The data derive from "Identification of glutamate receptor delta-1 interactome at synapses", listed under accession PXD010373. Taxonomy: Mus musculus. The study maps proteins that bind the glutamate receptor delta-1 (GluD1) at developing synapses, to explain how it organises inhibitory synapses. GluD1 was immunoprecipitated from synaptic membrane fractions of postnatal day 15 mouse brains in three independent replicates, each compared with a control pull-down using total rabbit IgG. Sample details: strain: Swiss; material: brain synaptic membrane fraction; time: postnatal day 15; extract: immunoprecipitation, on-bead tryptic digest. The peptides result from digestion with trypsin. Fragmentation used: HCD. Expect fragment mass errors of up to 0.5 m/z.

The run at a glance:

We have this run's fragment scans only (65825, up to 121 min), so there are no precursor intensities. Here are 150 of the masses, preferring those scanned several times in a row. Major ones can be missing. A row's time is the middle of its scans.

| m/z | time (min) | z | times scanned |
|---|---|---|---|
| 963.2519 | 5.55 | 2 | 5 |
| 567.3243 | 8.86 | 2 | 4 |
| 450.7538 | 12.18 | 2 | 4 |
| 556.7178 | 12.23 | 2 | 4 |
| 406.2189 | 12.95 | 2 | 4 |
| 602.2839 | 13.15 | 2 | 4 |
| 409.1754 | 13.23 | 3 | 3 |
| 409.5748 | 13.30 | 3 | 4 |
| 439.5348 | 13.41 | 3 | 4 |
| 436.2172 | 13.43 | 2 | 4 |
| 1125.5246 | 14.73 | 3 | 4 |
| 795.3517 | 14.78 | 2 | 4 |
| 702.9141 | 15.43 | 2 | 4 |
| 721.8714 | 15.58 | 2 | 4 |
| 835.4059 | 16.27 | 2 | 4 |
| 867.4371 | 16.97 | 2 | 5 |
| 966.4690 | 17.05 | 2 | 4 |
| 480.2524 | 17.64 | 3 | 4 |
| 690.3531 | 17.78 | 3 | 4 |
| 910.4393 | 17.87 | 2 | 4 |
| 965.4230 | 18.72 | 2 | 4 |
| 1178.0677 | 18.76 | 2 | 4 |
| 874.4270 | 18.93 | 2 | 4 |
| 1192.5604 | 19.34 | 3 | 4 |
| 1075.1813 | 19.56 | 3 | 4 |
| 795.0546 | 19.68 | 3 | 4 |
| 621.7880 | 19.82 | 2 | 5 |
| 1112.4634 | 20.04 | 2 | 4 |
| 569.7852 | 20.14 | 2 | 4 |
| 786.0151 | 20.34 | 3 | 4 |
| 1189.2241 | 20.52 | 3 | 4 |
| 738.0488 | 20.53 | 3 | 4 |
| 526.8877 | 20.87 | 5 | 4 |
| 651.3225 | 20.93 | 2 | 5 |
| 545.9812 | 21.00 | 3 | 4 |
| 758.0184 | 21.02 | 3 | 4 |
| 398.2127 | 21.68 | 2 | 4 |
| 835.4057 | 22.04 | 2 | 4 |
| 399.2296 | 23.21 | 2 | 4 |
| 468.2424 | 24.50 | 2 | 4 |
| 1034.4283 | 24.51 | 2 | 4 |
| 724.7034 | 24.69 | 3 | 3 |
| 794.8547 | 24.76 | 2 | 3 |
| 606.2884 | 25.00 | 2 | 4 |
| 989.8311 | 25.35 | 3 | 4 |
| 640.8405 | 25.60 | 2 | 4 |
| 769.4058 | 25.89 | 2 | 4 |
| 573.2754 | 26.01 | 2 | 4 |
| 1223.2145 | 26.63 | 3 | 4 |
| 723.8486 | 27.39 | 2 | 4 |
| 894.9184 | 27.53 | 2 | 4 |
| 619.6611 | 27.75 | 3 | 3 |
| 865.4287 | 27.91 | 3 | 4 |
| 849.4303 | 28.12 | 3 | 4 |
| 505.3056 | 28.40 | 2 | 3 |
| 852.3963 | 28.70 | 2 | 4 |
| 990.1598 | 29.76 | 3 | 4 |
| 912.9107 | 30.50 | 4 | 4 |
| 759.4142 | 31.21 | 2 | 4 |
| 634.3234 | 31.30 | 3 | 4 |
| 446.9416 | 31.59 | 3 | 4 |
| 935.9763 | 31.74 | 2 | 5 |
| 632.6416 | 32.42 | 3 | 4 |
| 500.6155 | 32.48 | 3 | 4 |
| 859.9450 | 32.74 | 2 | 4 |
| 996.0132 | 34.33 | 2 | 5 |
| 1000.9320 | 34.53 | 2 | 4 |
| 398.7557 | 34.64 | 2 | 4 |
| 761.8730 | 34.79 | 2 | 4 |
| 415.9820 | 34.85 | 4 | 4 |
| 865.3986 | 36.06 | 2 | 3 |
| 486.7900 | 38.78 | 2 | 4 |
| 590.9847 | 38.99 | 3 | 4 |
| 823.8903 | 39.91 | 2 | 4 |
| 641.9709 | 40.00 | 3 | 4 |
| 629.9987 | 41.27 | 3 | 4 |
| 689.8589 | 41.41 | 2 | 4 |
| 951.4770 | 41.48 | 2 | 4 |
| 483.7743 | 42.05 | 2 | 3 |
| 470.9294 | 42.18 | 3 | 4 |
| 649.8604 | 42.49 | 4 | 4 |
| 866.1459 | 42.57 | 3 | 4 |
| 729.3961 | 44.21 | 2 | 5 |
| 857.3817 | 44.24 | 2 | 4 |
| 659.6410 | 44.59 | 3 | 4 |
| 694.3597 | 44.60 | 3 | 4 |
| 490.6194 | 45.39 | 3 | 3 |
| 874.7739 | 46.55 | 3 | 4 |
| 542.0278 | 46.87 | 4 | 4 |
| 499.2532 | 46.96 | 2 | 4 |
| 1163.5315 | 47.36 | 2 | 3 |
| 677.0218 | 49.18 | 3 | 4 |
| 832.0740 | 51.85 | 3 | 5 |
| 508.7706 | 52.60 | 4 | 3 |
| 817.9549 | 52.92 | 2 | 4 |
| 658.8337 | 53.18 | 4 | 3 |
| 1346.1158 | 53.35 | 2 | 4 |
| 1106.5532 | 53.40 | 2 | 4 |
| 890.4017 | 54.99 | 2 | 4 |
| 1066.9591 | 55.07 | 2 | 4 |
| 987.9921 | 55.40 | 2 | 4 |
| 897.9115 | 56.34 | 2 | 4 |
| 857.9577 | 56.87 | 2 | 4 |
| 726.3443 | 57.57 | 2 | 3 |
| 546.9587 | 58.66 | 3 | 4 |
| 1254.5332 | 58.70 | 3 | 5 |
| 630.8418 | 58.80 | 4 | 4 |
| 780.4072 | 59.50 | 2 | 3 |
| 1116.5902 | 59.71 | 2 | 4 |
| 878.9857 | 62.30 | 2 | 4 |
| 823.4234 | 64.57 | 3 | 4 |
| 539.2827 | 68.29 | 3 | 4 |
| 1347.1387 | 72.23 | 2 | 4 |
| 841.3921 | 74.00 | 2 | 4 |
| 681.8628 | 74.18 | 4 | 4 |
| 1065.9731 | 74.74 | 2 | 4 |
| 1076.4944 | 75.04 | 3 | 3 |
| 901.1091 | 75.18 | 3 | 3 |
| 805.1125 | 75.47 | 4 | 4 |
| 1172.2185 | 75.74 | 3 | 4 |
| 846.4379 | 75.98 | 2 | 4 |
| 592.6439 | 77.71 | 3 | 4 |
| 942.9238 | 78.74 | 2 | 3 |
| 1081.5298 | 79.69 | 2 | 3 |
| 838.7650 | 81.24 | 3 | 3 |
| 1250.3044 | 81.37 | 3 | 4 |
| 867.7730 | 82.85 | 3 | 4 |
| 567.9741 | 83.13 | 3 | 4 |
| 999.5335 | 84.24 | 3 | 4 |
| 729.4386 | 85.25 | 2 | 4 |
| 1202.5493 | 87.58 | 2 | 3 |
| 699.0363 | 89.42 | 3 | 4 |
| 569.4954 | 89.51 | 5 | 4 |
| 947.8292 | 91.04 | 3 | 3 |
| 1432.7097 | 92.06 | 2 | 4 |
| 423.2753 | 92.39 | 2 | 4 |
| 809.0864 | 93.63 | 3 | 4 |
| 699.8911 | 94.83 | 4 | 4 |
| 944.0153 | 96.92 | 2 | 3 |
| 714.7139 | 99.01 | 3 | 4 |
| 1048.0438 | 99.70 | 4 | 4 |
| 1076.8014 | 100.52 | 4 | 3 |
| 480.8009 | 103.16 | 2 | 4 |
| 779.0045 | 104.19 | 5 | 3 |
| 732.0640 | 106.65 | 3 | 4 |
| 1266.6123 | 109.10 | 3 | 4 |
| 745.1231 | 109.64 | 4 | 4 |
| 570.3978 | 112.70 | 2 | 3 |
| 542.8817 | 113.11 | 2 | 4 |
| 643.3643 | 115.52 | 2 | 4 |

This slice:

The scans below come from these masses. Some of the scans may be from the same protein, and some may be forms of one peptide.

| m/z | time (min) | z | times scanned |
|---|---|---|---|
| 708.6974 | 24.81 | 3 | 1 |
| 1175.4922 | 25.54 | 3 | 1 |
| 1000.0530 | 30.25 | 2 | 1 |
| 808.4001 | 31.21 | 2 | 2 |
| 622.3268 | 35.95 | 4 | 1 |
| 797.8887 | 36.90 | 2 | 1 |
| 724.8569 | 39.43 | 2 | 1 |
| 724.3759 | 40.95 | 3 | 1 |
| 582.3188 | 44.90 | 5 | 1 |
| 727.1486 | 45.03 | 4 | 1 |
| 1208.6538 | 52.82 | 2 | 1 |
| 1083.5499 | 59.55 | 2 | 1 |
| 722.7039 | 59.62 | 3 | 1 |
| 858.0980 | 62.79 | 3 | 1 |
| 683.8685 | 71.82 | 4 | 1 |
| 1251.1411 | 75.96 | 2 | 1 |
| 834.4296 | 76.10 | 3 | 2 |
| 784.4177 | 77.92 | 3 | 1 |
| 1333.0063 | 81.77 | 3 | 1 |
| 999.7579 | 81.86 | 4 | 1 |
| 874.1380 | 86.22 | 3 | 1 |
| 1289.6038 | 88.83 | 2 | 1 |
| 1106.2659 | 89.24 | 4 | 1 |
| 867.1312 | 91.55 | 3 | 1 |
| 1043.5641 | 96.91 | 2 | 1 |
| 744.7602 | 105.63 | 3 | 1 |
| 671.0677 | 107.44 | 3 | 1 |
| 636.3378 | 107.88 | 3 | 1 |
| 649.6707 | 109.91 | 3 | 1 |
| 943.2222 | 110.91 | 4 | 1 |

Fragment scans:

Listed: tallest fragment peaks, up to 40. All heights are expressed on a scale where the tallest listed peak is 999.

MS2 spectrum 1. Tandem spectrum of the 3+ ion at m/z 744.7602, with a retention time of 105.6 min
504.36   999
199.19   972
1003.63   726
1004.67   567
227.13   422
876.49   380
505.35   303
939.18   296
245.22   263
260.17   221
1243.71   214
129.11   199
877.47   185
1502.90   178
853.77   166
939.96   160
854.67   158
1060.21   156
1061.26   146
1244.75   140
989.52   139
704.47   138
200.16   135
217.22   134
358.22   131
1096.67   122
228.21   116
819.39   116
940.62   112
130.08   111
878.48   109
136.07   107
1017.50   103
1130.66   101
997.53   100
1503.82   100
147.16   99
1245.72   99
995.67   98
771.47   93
Proposed peptide: LLEGLSLRDVFLGDTVPFIK (99%)
Labelled peaks: 147.16 y_1 +K; 260.17 y_2 +I; 504.36 y_4 +PF; 704.47 y_6 +TV; 819.39 y_7 +D; 876.49 y_8 +G; 989.52 y_9 +L; 853.77 y_15 2+; 939.18 y_17 2+ +GL; 1003.63 y_18 2+ +E; 1060.21 y_19 2+ +L; 227.13 b_2 +LL; 997.53 b_9; 1096.67 b_10 +V; 1243.71 b_11 +F; 129.11 y_1-H2O; 199.19 a_2; 505.35 y_4 isotope; 877.47 y_8 isotope; 1244.75 b_11 isotope

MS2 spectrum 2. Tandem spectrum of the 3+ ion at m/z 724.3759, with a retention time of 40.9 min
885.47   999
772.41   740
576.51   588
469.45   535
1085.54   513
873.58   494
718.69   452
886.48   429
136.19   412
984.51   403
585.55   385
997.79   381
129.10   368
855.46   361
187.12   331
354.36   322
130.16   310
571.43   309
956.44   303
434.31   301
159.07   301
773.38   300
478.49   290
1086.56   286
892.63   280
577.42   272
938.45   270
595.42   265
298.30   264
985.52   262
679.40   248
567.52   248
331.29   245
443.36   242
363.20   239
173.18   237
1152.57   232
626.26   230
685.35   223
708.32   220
Proposed peptide: QSSATHLFTLTVLSNHASEK (90%)
Labelled peaks: 363.20 y_3 +SEK; 434.31 y_4 +A; 571.43 y_5 +H; 685.35 y_6 +N; 772.41 y_7 +S; 885.47 y_8 +L; 443.36 y_8 2+; 984.51 y_9 +V; 1085.54 y_10 +T; 129.10 y_1-H2O; 708.32 b_7-NH3; 855.46 b_8-NH3; 956.44 b_9-NH3; 478.49 b_9-H2O 2+; 585.55 b_11-H2O 2+; 718.69 precursor-H2O 3+; 773.38 y_7 isotope; 886.48 y_8 isotope; 985.52 y_9 isotope

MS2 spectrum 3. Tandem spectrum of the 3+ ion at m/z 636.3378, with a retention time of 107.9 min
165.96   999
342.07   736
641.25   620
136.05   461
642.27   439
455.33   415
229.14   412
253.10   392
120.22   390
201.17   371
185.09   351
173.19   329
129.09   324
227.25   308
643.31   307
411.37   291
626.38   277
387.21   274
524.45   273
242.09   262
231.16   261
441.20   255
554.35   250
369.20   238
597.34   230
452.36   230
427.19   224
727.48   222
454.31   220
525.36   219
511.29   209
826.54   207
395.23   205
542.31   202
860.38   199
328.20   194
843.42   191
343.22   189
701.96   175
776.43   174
Proposed peptide: IDLLVSLQSQGNNLTGSF selected as M+1 (99%)
Labelled peaks: 165.96 y_1 +F; 253.10 y_2 +S; 411.37 y_4 +TG; 524.45 y_5 +L; 229.14 b_2 +ID; 342.07 b_3 +L; 455.33 b_4 +L; 554.35 b_5 +V; 641.25 b_6 +S; 201.17 a_2; 427.19 a_4; 120.22 immonium F

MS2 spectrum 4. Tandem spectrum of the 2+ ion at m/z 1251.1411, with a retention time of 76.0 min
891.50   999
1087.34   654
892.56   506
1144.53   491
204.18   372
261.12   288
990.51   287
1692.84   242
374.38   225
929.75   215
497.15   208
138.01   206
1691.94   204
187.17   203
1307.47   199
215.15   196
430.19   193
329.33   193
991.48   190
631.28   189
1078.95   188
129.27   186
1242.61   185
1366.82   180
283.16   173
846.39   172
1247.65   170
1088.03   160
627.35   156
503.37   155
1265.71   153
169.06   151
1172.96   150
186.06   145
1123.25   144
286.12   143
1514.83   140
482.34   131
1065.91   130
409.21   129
Proposed peptide: TLNPAFNETFTFKVPYQELGGK (99%)
Labelled peaks: 204.18 y_2 +GK; 261.12 y_3 +G; 374.38 y_4 +L; 503.37 y_5 +E; 631.28 y_6 +Q; 891.50 y_8 +PY; 990.51 y_9 +V; 1265.71 y_11 +FK; 1366.82 y_12 +T; 929.75 y_16 2+; 1087.34 y_19 2+ +PAF; 1144.53 y_20 2+ +N; 215.15 b_2 +TL; 329.33 b_3 +N; 497.15 b_5 +PA; 129.27 y_1-H2O; 186.06 y_2-H2O; 1247.65 y_11-H2O; 409.21 b_4-NH3; 627.35 b_6-NH3; 187.17 a_2 or y_2-NH3; 892.56 y_8 isotope; 991.48 y_9 isotope

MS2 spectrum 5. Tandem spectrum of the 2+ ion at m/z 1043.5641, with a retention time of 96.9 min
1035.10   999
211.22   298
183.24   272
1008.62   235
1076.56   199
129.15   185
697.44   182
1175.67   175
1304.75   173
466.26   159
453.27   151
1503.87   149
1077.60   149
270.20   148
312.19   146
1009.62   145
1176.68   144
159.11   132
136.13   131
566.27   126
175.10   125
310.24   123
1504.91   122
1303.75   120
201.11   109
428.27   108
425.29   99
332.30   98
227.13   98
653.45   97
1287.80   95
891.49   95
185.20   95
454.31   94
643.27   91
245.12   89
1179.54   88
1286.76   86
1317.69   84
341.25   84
Proposed peptide: QPDELSLQVADVVLIYQR (90%)
Labelled peaks: 175.10 y_1 +R; 466.26 y_3 +YQ; 1076.56 y_9; 1175.67 y_10 +V; 1303.75 y_11 +Q; 1503.87 y_13 +SL; 341.25 b_3 +QPD; 1286.76 y_11-NH3; 453.27 b_4-NH3; 566.27 b_5-NH3; 1179.54 b_11-NH3; 136.13 immonium Y; 1077.60 y_9 isotope; 1176.68 y_10 isotope; 1504.91 y_13 isotope

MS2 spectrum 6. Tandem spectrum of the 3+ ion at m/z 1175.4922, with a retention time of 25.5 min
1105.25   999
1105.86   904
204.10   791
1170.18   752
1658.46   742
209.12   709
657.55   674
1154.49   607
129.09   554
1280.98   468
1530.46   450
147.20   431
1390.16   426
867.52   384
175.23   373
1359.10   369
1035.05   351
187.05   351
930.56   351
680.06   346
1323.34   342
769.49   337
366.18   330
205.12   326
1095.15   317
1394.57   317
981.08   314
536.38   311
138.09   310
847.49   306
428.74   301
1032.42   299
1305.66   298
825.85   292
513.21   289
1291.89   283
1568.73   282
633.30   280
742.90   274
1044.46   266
Proposed peptide: DM[Oxidation]KGGQDDDDAETGLTEGEGEGEEEKEPENLGK (90%)
Labelled peaks: 147.20 y_1 +K; 204.10 y_2 +G; 657.55 y_6; 680.06 y_12 2+; 930.56 y_17 2+; 981.08 y_18 2+ +T; 633.30 b_6; 1394.57 b_13; 1305.66 b_25 2+; 1032.42 b_29 3+; 129.09 y_1-H2O

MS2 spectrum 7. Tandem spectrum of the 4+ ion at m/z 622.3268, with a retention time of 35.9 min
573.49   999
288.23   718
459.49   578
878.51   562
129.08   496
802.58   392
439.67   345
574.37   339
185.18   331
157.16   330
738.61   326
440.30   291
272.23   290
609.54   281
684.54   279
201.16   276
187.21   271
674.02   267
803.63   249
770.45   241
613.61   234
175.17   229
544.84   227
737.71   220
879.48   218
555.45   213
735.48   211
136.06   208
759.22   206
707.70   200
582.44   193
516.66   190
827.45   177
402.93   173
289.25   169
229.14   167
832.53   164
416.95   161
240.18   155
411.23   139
Proposed peptide: LKAIEQSIEQEEGLNRSSADLR (98%)
Labelled peaks: 175.17 y_1 +R; 288.23 y_2 +L; 544.84 y_10 2+; 609.54 y_11 2+ +E; 674.02 y_12 2+ +E; 737.71 y_13 2+ +Q; 802.58 y_14 2+ +E; 555.45 b_5; 770.45 b_7 +QS; 157.16 y_1-H2O or b_3 2+

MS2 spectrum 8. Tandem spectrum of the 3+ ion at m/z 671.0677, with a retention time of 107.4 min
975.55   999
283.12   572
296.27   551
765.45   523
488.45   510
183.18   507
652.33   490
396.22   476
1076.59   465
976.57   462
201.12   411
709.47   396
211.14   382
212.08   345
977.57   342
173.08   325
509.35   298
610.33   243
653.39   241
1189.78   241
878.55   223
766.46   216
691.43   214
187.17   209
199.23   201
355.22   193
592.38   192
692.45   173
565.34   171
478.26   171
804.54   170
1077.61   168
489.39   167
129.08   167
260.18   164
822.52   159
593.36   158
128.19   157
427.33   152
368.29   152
Proposed peptide: VTILPNALITPLISSSMIK (99%)
Labelled peaks: 260.18 y_2 +IK; 478.26 y_4 +SM; 565.34 y_5 +S; 283.12 y_5 2+; 652.33 y_6 +S; 765.45 y_7 +I; 878.55 y_8 +L; 975.55 y_9 +P; 488.45 y_9 2+; 1076.59 y_10 +T; 1189.78 y_11 +I; 201.12 b_2 +VT; 427.33 b_4 +IL; 709.47 b_7 +PNA; 355.22 b_7 2+; 822.52 b_8 +L; 129.08 y_1-H2O; 296.27 b_3-H2O; 691.43 b_7-H2O; 804.54 b_8-H2O; 173.08 a_2; 610.33 a_6; 653.39 y_6 isotope; 766.46 y_7 isotope; 976.57 y_9 isotope; 1077.61 y_10 isotope

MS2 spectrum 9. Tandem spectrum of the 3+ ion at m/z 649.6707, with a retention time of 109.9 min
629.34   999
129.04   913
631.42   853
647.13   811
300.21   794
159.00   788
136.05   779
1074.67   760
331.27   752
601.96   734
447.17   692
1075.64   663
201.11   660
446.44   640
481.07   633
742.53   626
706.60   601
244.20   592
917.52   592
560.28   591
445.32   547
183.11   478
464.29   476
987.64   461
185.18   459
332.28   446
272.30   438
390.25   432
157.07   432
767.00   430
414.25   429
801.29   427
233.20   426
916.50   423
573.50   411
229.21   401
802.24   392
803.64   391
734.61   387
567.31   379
Proposed peptide: PSDFISLLSADLDLESPK (99%)
Labelled peaks: 244.20 y_2 +PK; 331.27 y_3 +S; 573.50 y_5 +LE; 801.29 y_7 +LD; 916.50 y_8 +D; 987.64 y_9 +A; 1074.67 y_10 +S; 185.18 b_2 +PS; 300.21 b_3 +D; 447.17 b_4 +F; 560.28 b_5 +I; 481.07 b_9 2+; 157.07 a_2; 272.30 a_3

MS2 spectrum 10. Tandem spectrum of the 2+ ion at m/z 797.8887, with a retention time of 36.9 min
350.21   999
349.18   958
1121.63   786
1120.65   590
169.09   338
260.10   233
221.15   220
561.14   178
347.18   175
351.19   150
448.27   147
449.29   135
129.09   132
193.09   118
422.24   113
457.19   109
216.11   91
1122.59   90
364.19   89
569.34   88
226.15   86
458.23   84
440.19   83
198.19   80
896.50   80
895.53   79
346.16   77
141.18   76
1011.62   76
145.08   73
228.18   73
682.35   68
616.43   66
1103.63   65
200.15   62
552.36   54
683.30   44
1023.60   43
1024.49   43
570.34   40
Proposed peptide: SGDSQPQVNLFSSTK (99%)
Labelled peaks: 422.24 y_4; 569.34 y_5 +F; 448.27 y_8 2+ +VNL; 1023.60 y_9 +Q; 1120.65 y_10 +P; 561.14 y_10 2+; 145.08 b_2 +SG; 260.10 b_3 +D; 347.18 b_4 +S; 129.09 y_1-H2O; 1103.63 y_10-NH3; 457.19 b_5-H2O; 896.50 b_9-NH3; 570.34 y_5 isotope

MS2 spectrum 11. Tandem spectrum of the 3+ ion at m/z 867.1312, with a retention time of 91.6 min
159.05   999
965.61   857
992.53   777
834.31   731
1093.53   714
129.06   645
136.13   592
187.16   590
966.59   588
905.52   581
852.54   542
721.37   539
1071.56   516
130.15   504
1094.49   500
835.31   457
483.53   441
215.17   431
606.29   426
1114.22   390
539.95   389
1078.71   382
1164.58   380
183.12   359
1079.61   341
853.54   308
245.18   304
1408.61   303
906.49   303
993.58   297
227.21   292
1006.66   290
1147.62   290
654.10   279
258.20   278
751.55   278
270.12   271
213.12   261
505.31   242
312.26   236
Proposed peptide: TILKAPDIILLDEATSALDTSNER (99%)
Labelled peaks: 505.31 y_4; 606.29 y_5 +T; 721.37 y_6 +D; 834.31 y_7 +L; 905.52 y_8 +A; 992.53 y_9 +S; 1093.53 y_10 +T; 1164.58 y_11 +A; 1408.61 y_13 +DE; 215.17 b_2 +TI; 852.54 b_8; 965.61 b_9 +I; 483.53 b_9 2+; 1078.71 b_10 +L; 539.95 b_10 2+; 654.10 b_12 2+ +LD; 1147.62 y_11-NH3; 187.16 a_2; 835.31 y_7 isotope; 853.54 b_8 isotope; 906.49 y_8 isotope; 966.59 b_9 isotope; 993.58 y_9 isotope; 1094.49 y_10 isotope

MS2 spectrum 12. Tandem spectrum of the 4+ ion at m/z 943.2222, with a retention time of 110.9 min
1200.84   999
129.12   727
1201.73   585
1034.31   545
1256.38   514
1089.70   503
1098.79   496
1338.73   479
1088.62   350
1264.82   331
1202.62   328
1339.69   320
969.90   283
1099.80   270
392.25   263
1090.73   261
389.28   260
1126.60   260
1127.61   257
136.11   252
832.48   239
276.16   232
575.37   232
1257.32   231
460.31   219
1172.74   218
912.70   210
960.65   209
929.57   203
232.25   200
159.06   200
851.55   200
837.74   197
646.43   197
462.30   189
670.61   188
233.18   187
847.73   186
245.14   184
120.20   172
Proposed peptide: FKPFFPYQALQGFEEDEELIHIQQWALTEGR selected as M+3 (90%); alternatively FKPFFPYQALQGFEEDEELIHIQ[Deamidated]QWALTEGR selected as M+2 (5%)
A deamidated peptide is hard to tell from a heavier isotope of the unmodified one.
Labelled peaks (top candidate): 232.25 y_2 +GR; 462.30 y_4 +TE; 575.37 y_5 +L; 646.43 y_6 +A; 832.48 y_7 +W; 1088.62 y_9 +QQ; 1338.73 y_11 +HI; 847.73 y_14 2+ +ELI; 969.90 y_16 2+ +DE; 1098.79 y_18 2+ +EE; 1200.84 y_20 2+ +GF; 1264.82 y_21 2+ +Q; 276.16 b_2 +FK; 1126.60 b_9; 1089.70 y_18-H2O 2+; 960.65 y_8 or y_16-H2O 2+; 1034.31 y_17 2+ or y_26 3+; 120.20 immonium F; 136.11 immonium Y; 159.06 immonium W; 1339.69 y_11 isotope

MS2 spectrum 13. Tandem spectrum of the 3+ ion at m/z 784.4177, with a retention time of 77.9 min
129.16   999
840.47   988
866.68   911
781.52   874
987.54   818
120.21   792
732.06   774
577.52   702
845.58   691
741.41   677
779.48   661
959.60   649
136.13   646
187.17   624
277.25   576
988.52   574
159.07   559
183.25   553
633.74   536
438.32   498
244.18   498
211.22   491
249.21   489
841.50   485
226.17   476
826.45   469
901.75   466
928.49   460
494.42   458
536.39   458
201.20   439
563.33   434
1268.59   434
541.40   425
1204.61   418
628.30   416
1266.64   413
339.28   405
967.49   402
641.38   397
Proposed peptide: ERNDLIVFLADQSAPYFKPK (90%)
Labelled peaks: 244.18 y_2 +PK; 779.48 y_6; 628.30 b_5; 741.41 b_6 +I; 840.47 b_7 +V; 987.54 b_8 +F; 494.42 b_8 2+; 129.16 y_1-H2O; 226.17 y_2-H2O; 120.21 immonium F; 136.13 immonium Y; 841.50 b_7 isotope; 988.52 b_8 isotope

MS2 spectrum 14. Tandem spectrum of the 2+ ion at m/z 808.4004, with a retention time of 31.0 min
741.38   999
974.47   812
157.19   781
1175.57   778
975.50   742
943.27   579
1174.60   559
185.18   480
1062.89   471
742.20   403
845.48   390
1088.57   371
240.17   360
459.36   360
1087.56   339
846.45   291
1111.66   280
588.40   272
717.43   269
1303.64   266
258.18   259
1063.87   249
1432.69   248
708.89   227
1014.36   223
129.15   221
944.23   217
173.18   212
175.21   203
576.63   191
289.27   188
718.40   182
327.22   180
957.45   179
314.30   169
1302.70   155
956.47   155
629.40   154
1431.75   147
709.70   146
Proposed peptide: AIEQSIEQEEGLNR (99%)
Labelled peaks: 175.21 y_1 +R; 289.27 y_2 +N; 459.36 y_4 +GL; 588.40 y_5 +E; 717.43 y_6 +E; 845.48 y_7 +Q; 974.47 y_8 +E; 1087.56 y_9 +I; 1174.60 y_10 +S; 1302.70 y_11 +Q; 1431.75 y_12 +E; 185.18 b_2 +AI; 314.30 b_3 +E; 956.47 y_8-H2O; 957.45 y_8-NH3; 157.19 a_2

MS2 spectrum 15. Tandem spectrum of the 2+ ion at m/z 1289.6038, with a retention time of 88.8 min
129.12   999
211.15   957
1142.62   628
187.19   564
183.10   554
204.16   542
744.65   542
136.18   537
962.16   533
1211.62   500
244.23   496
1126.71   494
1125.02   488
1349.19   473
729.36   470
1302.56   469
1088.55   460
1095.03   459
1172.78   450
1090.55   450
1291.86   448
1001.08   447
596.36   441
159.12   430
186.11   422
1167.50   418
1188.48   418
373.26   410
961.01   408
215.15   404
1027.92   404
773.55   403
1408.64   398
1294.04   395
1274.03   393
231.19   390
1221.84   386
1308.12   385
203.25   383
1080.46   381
Proposed peptide: no peptide assigned

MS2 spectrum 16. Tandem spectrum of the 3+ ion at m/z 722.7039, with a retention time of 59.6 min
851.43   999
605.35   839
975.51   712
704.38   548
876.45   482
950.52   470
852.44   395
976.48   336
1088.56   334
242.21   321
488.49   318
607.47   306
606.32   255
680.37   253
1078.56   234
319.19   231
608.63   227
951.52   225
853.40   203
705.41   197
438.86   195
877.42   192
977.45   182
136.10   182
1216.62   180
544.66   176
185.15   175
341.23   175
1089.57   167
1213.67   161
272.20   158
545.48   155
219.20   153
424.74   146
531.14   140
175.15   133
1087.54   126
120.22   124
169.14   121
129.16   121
Proposed peptide: LEGHNEPVVLQVFVGNDSGR (99%)
Labelled peaks: 175.15 y_1 +R; 319.19 y_3 +SG; 605.35 y_6 +GND; 704.38 y_7 +V; 851.43 y_8 +F; 950.52 y_9 +V; 1078.56 y_10 +Q; 219.20 b_4 2+; 680.37 b_6 +NE; 876.45 b_8 +PV; 438.86 b_8 2+; 975.51 b_9 +V; 488.49 b_9 2+; 1088.56 b_10 +L; 544.66 b_10 2+; 1216.62 b_11 +Q; 272.20 a_3; 120.22 immonium F; 606.32 y_6 isotope; 705.41 y_7 isotope; 852.44 y_8 isotope; 877.42 b_8 isotope; 951.52 y_9 isotope; 976.48 b_9 isotope; 1089.57 b_10 isotope

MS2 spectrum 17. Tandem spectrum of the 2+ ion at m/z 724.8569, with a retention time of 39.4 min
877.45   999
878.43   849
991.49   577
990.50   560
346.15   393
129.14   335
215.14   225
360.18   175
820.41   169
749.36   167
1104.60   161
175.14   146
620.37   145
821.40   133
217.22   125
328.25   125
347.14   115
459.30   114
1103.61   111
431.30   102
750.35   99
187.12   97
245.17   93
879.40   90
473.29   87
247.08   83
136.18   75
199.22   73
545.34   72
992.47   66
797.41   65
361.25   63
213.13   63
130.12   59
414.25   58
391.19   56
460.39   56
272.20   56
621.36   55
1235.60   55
Proposed peptide: VDMLLGAETQSER (99%)
Labelled peaks: 175.14 y_1 +R; 391.19 y_3 +SE; 620.37 y_5 +TQ; 749.36 y_6 +E; 820.41 y_7 +A; 877.45 y_8 +G; 990.50 y_9 +L; 1103.61 y_10 +L; 215.14 b_2 +VD; 346.15 b_3 +M; 459.30 b_4 +L; 328.25 b_3-H2O; 187.12 a_2; 431.30 a_4; 621.36 y_5 isotope; 750.35 y_6 isotope

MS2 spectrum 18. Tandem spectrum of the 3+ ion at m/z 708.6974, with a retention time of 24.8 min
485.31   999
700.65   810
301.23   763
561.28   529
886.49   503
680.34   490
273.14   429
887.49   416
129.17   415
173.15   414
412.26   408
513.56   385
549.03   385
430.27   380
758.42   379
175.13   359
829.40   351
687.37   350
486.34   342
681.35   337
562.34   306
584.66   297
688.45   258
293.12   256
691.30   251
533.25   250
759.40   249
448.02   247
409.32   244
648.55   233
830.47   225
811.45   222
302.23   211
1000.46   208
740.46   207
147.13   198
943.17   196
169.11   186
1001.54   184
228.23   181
Proposed peptide: TALPGRSEAAAAAAGAASDPAAAR (90%)
Labelled peaks: 175.13 y_1 +R; 485.31 y_5; 687.37 y_7 +SD; 758.42 y_8 +A; 829.40 y_9 +A; 886.49 y_10 +G; 173.15 b_2 +TA; 513.56 b_11 2+; 549.03 b_12 2+ +A; 584.66 b_13 2+ +A; 648.55 b_15 2+ +AG; 228.23 y_2-H2O; 740.46 y_8-H2O; 811.45 y_9-H2O or b_19-H2O 2+; 486.34 y_5 isotope; 830.47 y_9 isotope

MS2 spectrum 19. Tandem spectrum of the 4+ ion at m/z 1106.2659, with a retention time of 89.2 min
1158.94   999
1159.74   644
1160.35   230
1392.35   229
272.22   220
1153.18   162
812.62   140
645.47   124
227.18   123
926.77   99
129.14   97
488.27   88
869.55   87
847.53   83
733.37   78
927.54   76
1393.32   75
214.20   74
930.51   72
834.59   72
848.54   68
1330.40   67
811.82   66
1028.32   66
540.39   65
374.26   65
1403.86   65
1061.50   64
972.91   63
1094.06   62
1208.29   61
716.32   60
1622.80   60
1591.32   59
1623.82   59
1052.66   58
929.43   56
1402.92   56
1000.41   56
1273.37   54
Proposed peptide: VNPEFNMNPPVMDQFNMNLDQHLAPQEHMQNLPFEPR selected as M+3 (75%); alternatively something unlisted (25%)
Labelled peaks: 272.22 y_2 +PR; 645.47 y_5 +PFE; 1000.41 y_8 +QNL; 1622.80 y_13; 811.82 y_13 2+; 847.53 y_14 2+ +A; 1273.37 y_21 2+; 1330.40 y_22 2+ +N; 1403.86 y_23 2+ +F; 1158.94 y_29 3+; 1402.92 y_35 3+; 214.20 b_2 +VN; 929.43 b_8-NH3; 1623.82 y_13 isotope

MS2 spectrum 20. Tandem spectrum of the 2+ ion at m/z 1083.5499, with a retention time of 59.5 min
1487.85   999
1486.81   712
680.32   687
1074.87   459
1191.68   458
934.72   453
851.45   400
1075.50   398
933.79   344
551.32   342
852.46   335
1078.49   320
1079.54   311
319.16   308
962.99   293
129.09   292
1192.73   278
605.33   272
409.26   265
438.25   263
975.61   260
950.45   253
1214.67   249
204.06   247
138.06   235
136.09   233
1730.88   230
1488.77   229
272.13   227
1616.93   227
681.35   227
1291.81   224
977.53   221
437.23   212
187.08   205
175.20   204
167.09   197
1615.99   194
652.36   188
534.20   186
Same neutral mass as scan 16, at another charge and at about the same time. Shared peaks include scan 16's b_6, b_9, y_1, y_3, y_6, y_8, y_9 and y_10.
Proposed peptide: LEGHNEPVVLQVFVGNDSGR (99%)
Labelled peaks: 175.20 y_1 +R; 319.16 y_3 +SG; 605.33 y_6 +GND; 851.45 y_8 +FV; 950.45 y_9 +V; 1078.49 y_10 +Q; 1191.68 y_11 +L; 1486.81 y_14 +PVV; 1615.99 y_15 +E; 933.79 y_17 2+ +HN; 437.23 b_4; 551.32 b_5 +N; 680.32 b_6 +E; 975.61 b_9 +PVV; 534.20 b_5-NH3; 272.13 a_3; 409.26 a_4; 652.36 a_6; 1074.87 precursor-H2O 2+; 1075.50 precursor-NH3 2+; 681.35 b_6 isotope; 1192.73 y_11 isotope; 1616.93 y_15 isotope

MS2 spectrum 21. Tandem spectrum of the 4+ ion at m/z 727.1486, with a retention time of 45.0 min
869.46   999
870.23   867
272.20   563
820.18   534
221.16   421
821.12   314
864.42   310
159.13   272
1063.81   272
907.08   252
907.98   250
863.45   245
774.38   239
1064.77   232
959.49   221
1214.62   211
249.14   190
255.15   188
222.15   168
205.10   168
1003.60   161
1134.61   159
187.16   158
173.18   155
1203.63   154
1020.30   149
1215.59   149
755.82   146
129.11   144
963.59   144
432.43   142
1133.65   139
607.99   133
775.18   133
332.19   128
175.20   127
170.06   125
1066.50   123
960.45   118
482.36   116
Proposed peptide: WITALGHSSGKQPPDRTTLTQVEIIR selected as M+1 (75%); alternatively something unlisted (25%)
Labelled peaks: 175.20 y_1 +R; 820.18 y_14 2+; 1020.30 y_18 2+; 1063.81 y_19 2+ +S; 774.38 y_21 3+ +GH; 869.46 y_24 3+ +TAL; 907.08 y_25 3+ +I; 272.20 a_2; 159.13 immonium W

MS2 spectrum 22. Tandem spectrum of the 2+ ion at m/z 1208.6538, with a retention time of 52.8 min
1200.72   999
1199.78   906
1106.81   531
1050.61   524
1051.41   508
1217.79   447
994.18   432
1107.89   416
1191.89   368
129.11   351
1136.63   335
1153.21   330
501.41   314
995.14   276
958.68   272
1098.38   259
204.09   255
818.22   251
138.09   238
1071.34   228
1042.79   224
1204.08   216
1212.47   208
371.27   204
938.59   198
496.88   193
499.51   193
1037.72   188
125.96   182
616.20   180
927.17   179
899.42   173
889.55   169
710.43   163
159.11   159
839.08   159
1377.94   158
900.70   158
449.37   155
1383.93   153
Proposed peptide: RPIAQWHSLKPEEEVDALLGK (90%)
Labelled peaks: 204.09 y_2 +GK; 501.41 y_5 +ALL; 616.20 y_6 +D; 889.55 b_7; 1217.79 b_10 +SLK; 994.18 b_17 2+; 1050.61 b_18 2+ +L; 129.11 a_1; 958.68 b_8-H2O or b_16 2+; 159.11 immonium W

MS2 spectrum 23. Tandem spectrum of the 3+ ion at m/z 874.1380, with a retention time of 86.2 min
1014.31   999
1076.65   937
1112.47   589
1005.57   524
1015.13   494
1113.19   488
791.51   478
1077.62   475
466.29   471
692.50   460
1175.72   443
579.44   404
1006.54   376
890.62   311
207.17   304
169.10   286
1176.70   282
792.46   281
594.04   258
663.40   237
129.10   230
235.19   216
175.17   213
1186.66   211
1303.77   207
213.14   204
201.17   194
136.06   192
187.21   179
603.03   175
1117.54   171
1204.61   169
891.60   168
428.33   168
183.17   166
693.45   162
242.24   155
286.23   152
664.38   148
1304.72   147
Compared with scan 5, the neutral mass is about 534.28 Da heavier. The peaks in common include that scan's y_1, y_3, y_9, y_10 and y_11.
Proposed peptide: SFTAKQPDELSLQVADVVLIYQR (99%)
Labelled peaks: 175.17 y_1 +R; 466.29 y_3 +YQ; 579.44 y_4 +I; 692.50 y_5 +L; 791.51 y_6 +V; 890.62 y_7 +V; 1005.57 y_8 +D; 1076.65 y_9 +A; 1175.72 y_10 +V; 1303.77 y_11 +Q; 235.19 b_2 +SF; 663.40 b_6; 1117.54 b_10; 1204.61 b_11 +S; 603.03 b_11 2+; 286.23 y_2-NH3; 1186.66 b_11-H2O; 594.04 b_11-H2O 2+; 207.17 a_2; 136.06 immonium Y; 693.45 y_5 isotope; 792.46 y_6 isotope; 891.60 y_7 isotope; 1006.54 y_8 isotope; 1077.62 y_9 isotope; 1176.70 y_10 isotope; 1304.72 y_11 isotope

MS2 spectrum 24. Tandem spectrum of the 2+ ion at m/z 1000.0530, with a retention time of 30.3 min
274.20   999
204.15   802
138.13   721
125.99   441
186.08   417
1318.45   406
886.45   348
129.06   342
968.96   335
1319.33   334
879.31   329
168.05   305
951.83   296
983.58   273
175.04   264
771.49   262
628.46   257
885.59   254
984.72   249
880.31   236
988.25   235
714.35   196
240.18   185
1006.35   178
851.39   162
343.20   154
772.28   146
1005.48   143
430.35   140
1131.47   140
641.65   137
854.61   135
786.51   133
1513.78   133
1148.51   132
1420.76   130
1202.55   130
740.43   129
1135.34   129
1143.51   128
Proposed peptide: not identified

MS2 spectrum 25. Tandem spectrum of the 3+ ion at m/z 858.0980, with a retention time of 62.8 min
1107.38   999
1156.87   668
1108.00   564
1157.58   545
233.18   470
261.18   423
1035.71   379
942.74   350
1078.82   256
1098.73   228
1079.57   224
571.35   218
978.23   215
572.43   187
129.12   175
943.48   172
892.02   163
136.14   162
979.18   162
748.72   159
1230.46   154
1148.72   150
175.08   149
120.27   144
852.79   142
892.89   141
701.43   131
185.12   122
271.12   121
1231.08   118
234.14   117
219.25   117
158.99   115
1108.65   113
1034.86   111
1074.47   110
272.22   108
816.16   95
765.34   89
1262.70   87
Proposed peptide: IFVGSNATGTELRHWSDMLANPR (99%)
Labelled peaks: 175.08 y_1 +R; 701.43 y_6; 816.16 y_7 +D; 748.72 y_12 2+; 892.02 y_15 2+ +GTE; 942.74 y_16 2+ +T; 978.23 y_17 2+ +A; 1034.86 y_18 2+ +N; 1078.82 y_19 2+ +S; 1107.38 y_20 2+ +G; 1156.87 y_21 2+ +V; 1230.46 y_22 2+ +F; 261.18 b_2 +IF; 233.18 a_2; 120.27 immonium F; 158.99 immonium W

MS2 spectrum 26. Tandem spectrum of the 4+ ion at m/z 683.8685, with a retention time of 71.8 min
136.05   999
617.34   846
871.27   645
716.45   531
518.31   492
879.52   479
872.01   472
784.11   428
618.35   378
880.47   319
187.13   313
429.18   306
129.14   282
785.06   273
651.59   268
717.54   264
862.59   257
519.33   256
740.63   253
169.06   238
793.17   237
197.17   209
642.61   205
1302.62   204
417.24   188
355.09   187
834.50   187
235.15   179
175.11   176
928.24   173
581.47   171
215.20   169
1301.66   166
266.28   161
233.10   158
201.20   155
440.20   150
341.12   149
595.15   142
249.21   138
Proposed peptide: VPPYHDQHITLPVSVGIYVVTNAGR (99%)
Labelled peaks: 175.11 y_1 +R; 417.24 y_4 +NAG; 518.31 y_5 +T; 617.34 y_6 +V; 716.45 y_7 +V; 879.52 y_8 +Y; 197.17 b_2 +VP; 355.09 b_6 2+; 595.15 b_10 2+; 1301.66 b_11 +L; 651.59 b_11 2+; 793.17 b_14 2+ +PVS; 871.27 b_16 2+ +VG; 215.20 y_2-NH3; 740.63 b_13-H2O 2+; 784.11 b_14-H2O 2+; 266.28 a_3; 136.05 immonium Y; 717.54 y_7 isotope; 880.47 y_8 isotope

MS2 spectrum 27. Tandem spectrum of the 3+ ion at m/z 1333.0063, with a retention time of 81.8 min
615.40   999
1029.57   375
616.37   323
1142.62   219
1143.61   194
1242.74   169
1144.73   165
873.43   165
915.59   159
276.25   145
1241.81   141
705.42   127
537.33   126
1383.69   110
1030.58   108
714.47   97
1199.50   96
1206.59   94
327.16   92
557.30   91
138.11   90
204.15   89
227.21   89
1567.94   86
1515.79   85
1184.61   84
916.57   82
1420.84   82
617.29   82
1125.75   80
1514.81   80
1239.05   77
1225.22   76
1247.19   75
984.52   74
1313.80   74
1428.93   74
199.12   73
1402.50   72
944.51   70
Proposed peptide: SQIHAPAPAPNDLATTPESVQLQDSWVLNSNVPLETR selected as M+1 (25%); alternatively SQIHAPAPAPNDLATTPESVQLQDSWVLN[Deamidated]SNVPLETR (20%); alternatively SQIHAPAPAPNDLATTPESVQ[Deamidated]LQDSWVLNSNVPLETR (15%); alternatively SQIHAPAPAPNDLATTPESVQLQ[Deamidated]DSWVLNSNVPLETR (15%); alternatively something unlisted (25%)
Labelled peaks (top candidate): 276.25 y_2 +TR; 615.40 y_5 +PLE; 714.47 y_6 +V; 915.59 y_8 +SN; 1029.57 y_9 +N; 1142.62 y_10 +L; 1514.81 y_13 +SWV; 1206.59 y_21 2+; 537.33 b_5; 705.42 b_7 +PA; 873.43 b_9 +PA; 1199.50 b_12 +PND; 1383.69 b_14 +LA; 199.12 b_2-NH3; 1241.81 y_11 or b_24 2+; 616.37 y_5 isotope; 916.57 y_8 isotope; 1030.58 y_9 isotope; 1143.61 y_10 isotope; 1515.79 y_13 isotope

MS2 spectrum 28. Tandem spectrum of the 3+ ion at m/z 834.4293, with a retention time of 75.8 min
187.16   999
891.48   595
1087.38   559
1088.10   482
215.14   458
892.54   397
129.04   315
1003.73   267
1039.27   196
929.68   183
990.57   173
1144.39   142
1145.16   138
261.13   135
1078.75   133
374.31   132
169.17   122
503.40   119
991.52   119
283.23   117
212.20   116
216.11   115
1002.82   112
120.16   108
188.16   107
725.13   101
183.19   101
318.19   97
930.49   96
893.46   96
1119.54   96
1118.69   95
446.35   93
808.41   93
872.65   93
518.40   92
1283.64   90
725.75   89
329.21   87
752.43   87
The same neutral mass as scan 4, at another charge and at about the same time. The peaks in common include scan 4's y_3, y_4, y_5, y_8, y_9, y_16 2+, y_19 2+ and y_20 2+.
Proposed peptide: TLNPAFNETFTFKVPYQELGGK (99%)
Labelled peaks: 261.13 y_3 +GGK; 374.31 y_4 +L; 503.40 y_5 +E; 891.48 y_8 +PYQ; 446.35 y_8 2+; 990.57 y_9 +V; 1118.69 y_10 +K; 808.41 y_14 2+; 872.65 y_15 2+ +E; 929.68 y_16 2+ +N; 1087.38 y_19 2+ +PAF; 725.13 y_19 3+; 1144.39 y_20 2+ +N; 215.14 b_2 +TL; 329.21 b_3 +N; 129.04 y_1-H2O; 187.16 a_2; 120.16 immonium F; 892.54 y_8 isotope; 991.52 y_9 isotope

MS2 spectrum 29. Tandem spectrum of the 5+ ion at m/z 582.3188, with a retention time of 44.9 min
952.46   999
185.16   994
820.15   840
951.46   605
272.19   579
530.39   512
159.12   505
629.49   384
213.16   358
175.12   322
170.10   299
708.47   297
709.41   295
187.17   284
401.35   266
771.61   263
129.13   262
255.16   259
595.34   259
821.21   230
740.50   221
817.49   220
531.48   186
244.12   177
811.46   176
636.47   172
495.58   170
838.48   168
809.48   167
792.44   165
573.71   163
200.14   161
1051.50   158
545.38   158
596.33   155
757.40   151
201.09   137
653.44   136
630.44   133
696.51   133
Proposed peptide: WITALGHSSGKQ[Deamidated]PPDRTTLTQVEIIR selected as M+2 (55%); alternatively WITALGHSSGKQPPDRTTLTQVEIIR selected as M+3 (30%); alternatively something unlisted (15%)
A deamidated peptide is hard to tell from a heavier isotope of the unmodified one.
Labelled peaks (top candidate): 175.12 y_1 +R; 401.35 y_3 +II; 530.39 y_4 +E; 629.49 y_5 +V; 757.40 y_6 +Q; 771.61 y_13 2+; 820.15 y_14 2+ +P; 740.50 y_6-NH3; 272.19 a_2; 838.48 a_8; 159.12 immonium W; 531.48 y_4 isotope; 630.44 y_5 isotope

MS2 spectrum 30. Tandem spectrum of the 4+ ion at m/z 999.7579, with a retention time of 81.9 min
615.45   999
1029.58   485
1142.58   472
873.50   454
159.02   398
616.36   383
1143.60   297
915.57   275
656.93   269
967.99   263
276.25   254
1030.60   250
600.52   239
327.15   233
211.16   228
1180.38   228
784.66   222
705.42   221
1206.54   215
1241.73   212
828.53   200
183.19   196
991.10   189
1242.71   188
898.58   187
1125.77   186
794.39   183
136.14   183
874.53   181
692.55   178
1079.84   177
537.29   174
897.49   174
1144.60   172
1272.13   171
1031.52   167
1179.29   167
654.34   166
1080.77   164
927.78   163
Proposed peptide: SQIHAPAPAPNDLATTPESVQLQDSWVLNSNVPLETR (90%)
Labelled peaks: 276.25 y_2 +TR; 615.45 y_5 +PLE; 828.53 y_7 +NV; 915.57 y_8 +S; 1029.58 y_9 +N; 1142.58 y_10 +L; 1241.73 y_11 +V; 1206.54 y_21 2+; 537.29 b_5; 705.42 b_7 +PA; 873.50 b_9 +PA; 600.52 b_12 2+ +PND; 656.93 b_13 2+ +L; 692.55 b_14 2+ +A; 897.49 y_8-H2O or b_18-H2O 2+; 159.02 immonium W; 616.36 y_5 isotope; 874.53 b_9 isotope; 1030.60 y_9 isotope; 1143.60 y_10 isotope; 1242.71 y_11 isotope

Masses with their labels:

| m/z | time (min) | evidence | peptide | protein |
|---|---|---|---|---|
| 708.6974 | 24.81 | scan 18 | TALPGRSEAAAAAAGAASDPAAAR | Naa30 |
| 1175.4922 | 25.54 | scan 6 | DM[Oxidation]KGGQDDDDAETGLTEGEGEGEEEKEPENLGK | Syt2 |
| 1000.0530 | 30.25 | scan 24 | unassigned | - |
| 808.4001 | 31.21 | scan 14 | AIEQSIEQEEGLNR | Stx1b |
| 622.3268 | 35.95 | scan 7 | LKAIEQSIEQEEGLNRSSADLR | Stx1b |
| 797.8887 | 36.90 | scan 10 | SGDSQPQVNLFSSTK | Nfat5 |
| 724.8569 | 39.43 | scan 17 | VDMLLGAETQSER | Arhgef26 |
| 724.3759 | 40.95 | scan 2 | QSSATHLFTLTVLSNHASEK | Arhgef26 |
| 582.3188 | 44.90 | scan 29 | WITALGHSSGKQ[Deamidated]PPDRTTLTQVEIIR selected as M+2 (uncertain) | Arhgef26 |
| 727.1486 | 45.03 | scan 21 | WITALGHSSGKQPPDRTTLTQVEIIR selected as M+1 (uncertain) | Arhgef26, if the peptide is right |
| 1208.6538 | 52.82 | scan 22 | RPIAQWHSLKPEEEVDALLGK | Syt2 |
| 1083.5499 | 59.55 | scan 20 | LEGHNEPVVLQVFVGNDSGR | Nfat5 |
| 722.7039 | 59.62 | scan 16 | LEGHNEPVVLQVFVGNDSGR | Nfat5 |
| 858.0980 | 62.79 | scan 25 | IFVGSNATGTELRHWSDMLANPR | Syt2 |
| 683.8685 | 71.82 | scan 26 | VPPYHDQHITLPVSVGIYVVTNAGR | Nfat5 |
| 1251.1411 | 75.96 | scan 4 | TLNPAFNETFTFKVPYQELGGK | a variant or close relative of Syt2 |
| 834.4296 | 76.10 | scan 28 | TLNPAFNETFTFKVPYQELGGK | a variant or close relative of Syt2 |
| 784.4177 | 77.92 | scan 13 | ERNDLIVFLADQSAPYFKPK | Itfg1 |
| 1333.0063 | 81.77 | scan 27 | SQIHAPAPAPNDLATTPESVQLQDSWVLNSNVPLETR selected as M+1 (only a guess) | Tenm2, if the peptide is right |
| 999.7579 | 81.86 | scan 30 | SQIHAPAPAPNDLATTPESVQLQDSWVLNSNVPLETR | Tenm2 |
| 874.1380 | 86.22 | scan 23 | SFTAKQPDELSLQVADVVLIYQR | Arhgef26 |
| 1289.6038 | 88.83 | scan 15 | unassigned | - |
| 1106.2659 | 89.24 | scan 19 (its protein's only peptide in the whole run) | VNPEFNMNPPVMDQFNMNLDQHLAPQEHMQNLPFEPR selected as M+3 (uncertain) | Adgrb3, if the peptide is right (rests on one peptide) |
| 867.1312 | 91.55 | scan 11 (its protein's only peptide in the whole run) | TILKAPDIILLDEATSALDTSNER | Abcb6 (rests on one peptide) |
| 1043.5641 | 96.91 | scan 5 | QPDELSLQVADVVLIYQR | Arhgef26 |
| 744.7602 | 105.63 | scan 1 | LLEGLSLRDVFLGDTVPFIK | Pdzd8 |
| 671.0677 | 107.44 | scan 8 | VTILPNALITPLISSSMIK | Nfat5 |
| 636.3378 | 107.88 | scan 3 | IDLLVSLQSQGNNLTGSF selected as M+1 | Nfat5 |
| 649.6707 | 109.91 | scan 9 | PSDFISLLSADLDLESPK | Nfat5 |
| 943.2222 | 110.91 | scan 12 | FKPFFPYQALQGFEEDEELIHIQQWALTEGR selected as M+3 | Pdzd8 |

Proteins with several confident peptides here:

- Scans 1 and 12: 2 peptides of PDZ domain-containing protein 8 (Pdzd8, B9EJ80). These scans cover residues 138-157 and 291-321 of its 1147 residues.
- Scans 2, 5, 17, 23 and 29: 5 peptides of Rho guanine nucleotide exchange factor 26 (Arhgef26, D3YYY8). These scans cover residues 736-768 and 771-819 of its 869 residues. Scan 21 may belong here too.
- Scans 3, 8, 9, 10, 16, 20 and 26: 6 peptides of Nuclear factor of activated T-cells 5 (Nfat5, Q9WV30). These scans cover residues 2-19, 318-337, 508-532, 584-602, 1011-1025 and 1517-1534 of its 1534 residues.
- Scans 4, 6, 22, 25 and 28: 4 peptides of Synaptotagmin-2 (Syt2, P46097) or of its close relatives.
- Scans 7 and 14: 2 peptides of Syntaxin-1B (Stx1b, P61264). These scans cover residues 92-113 of its 288 residues.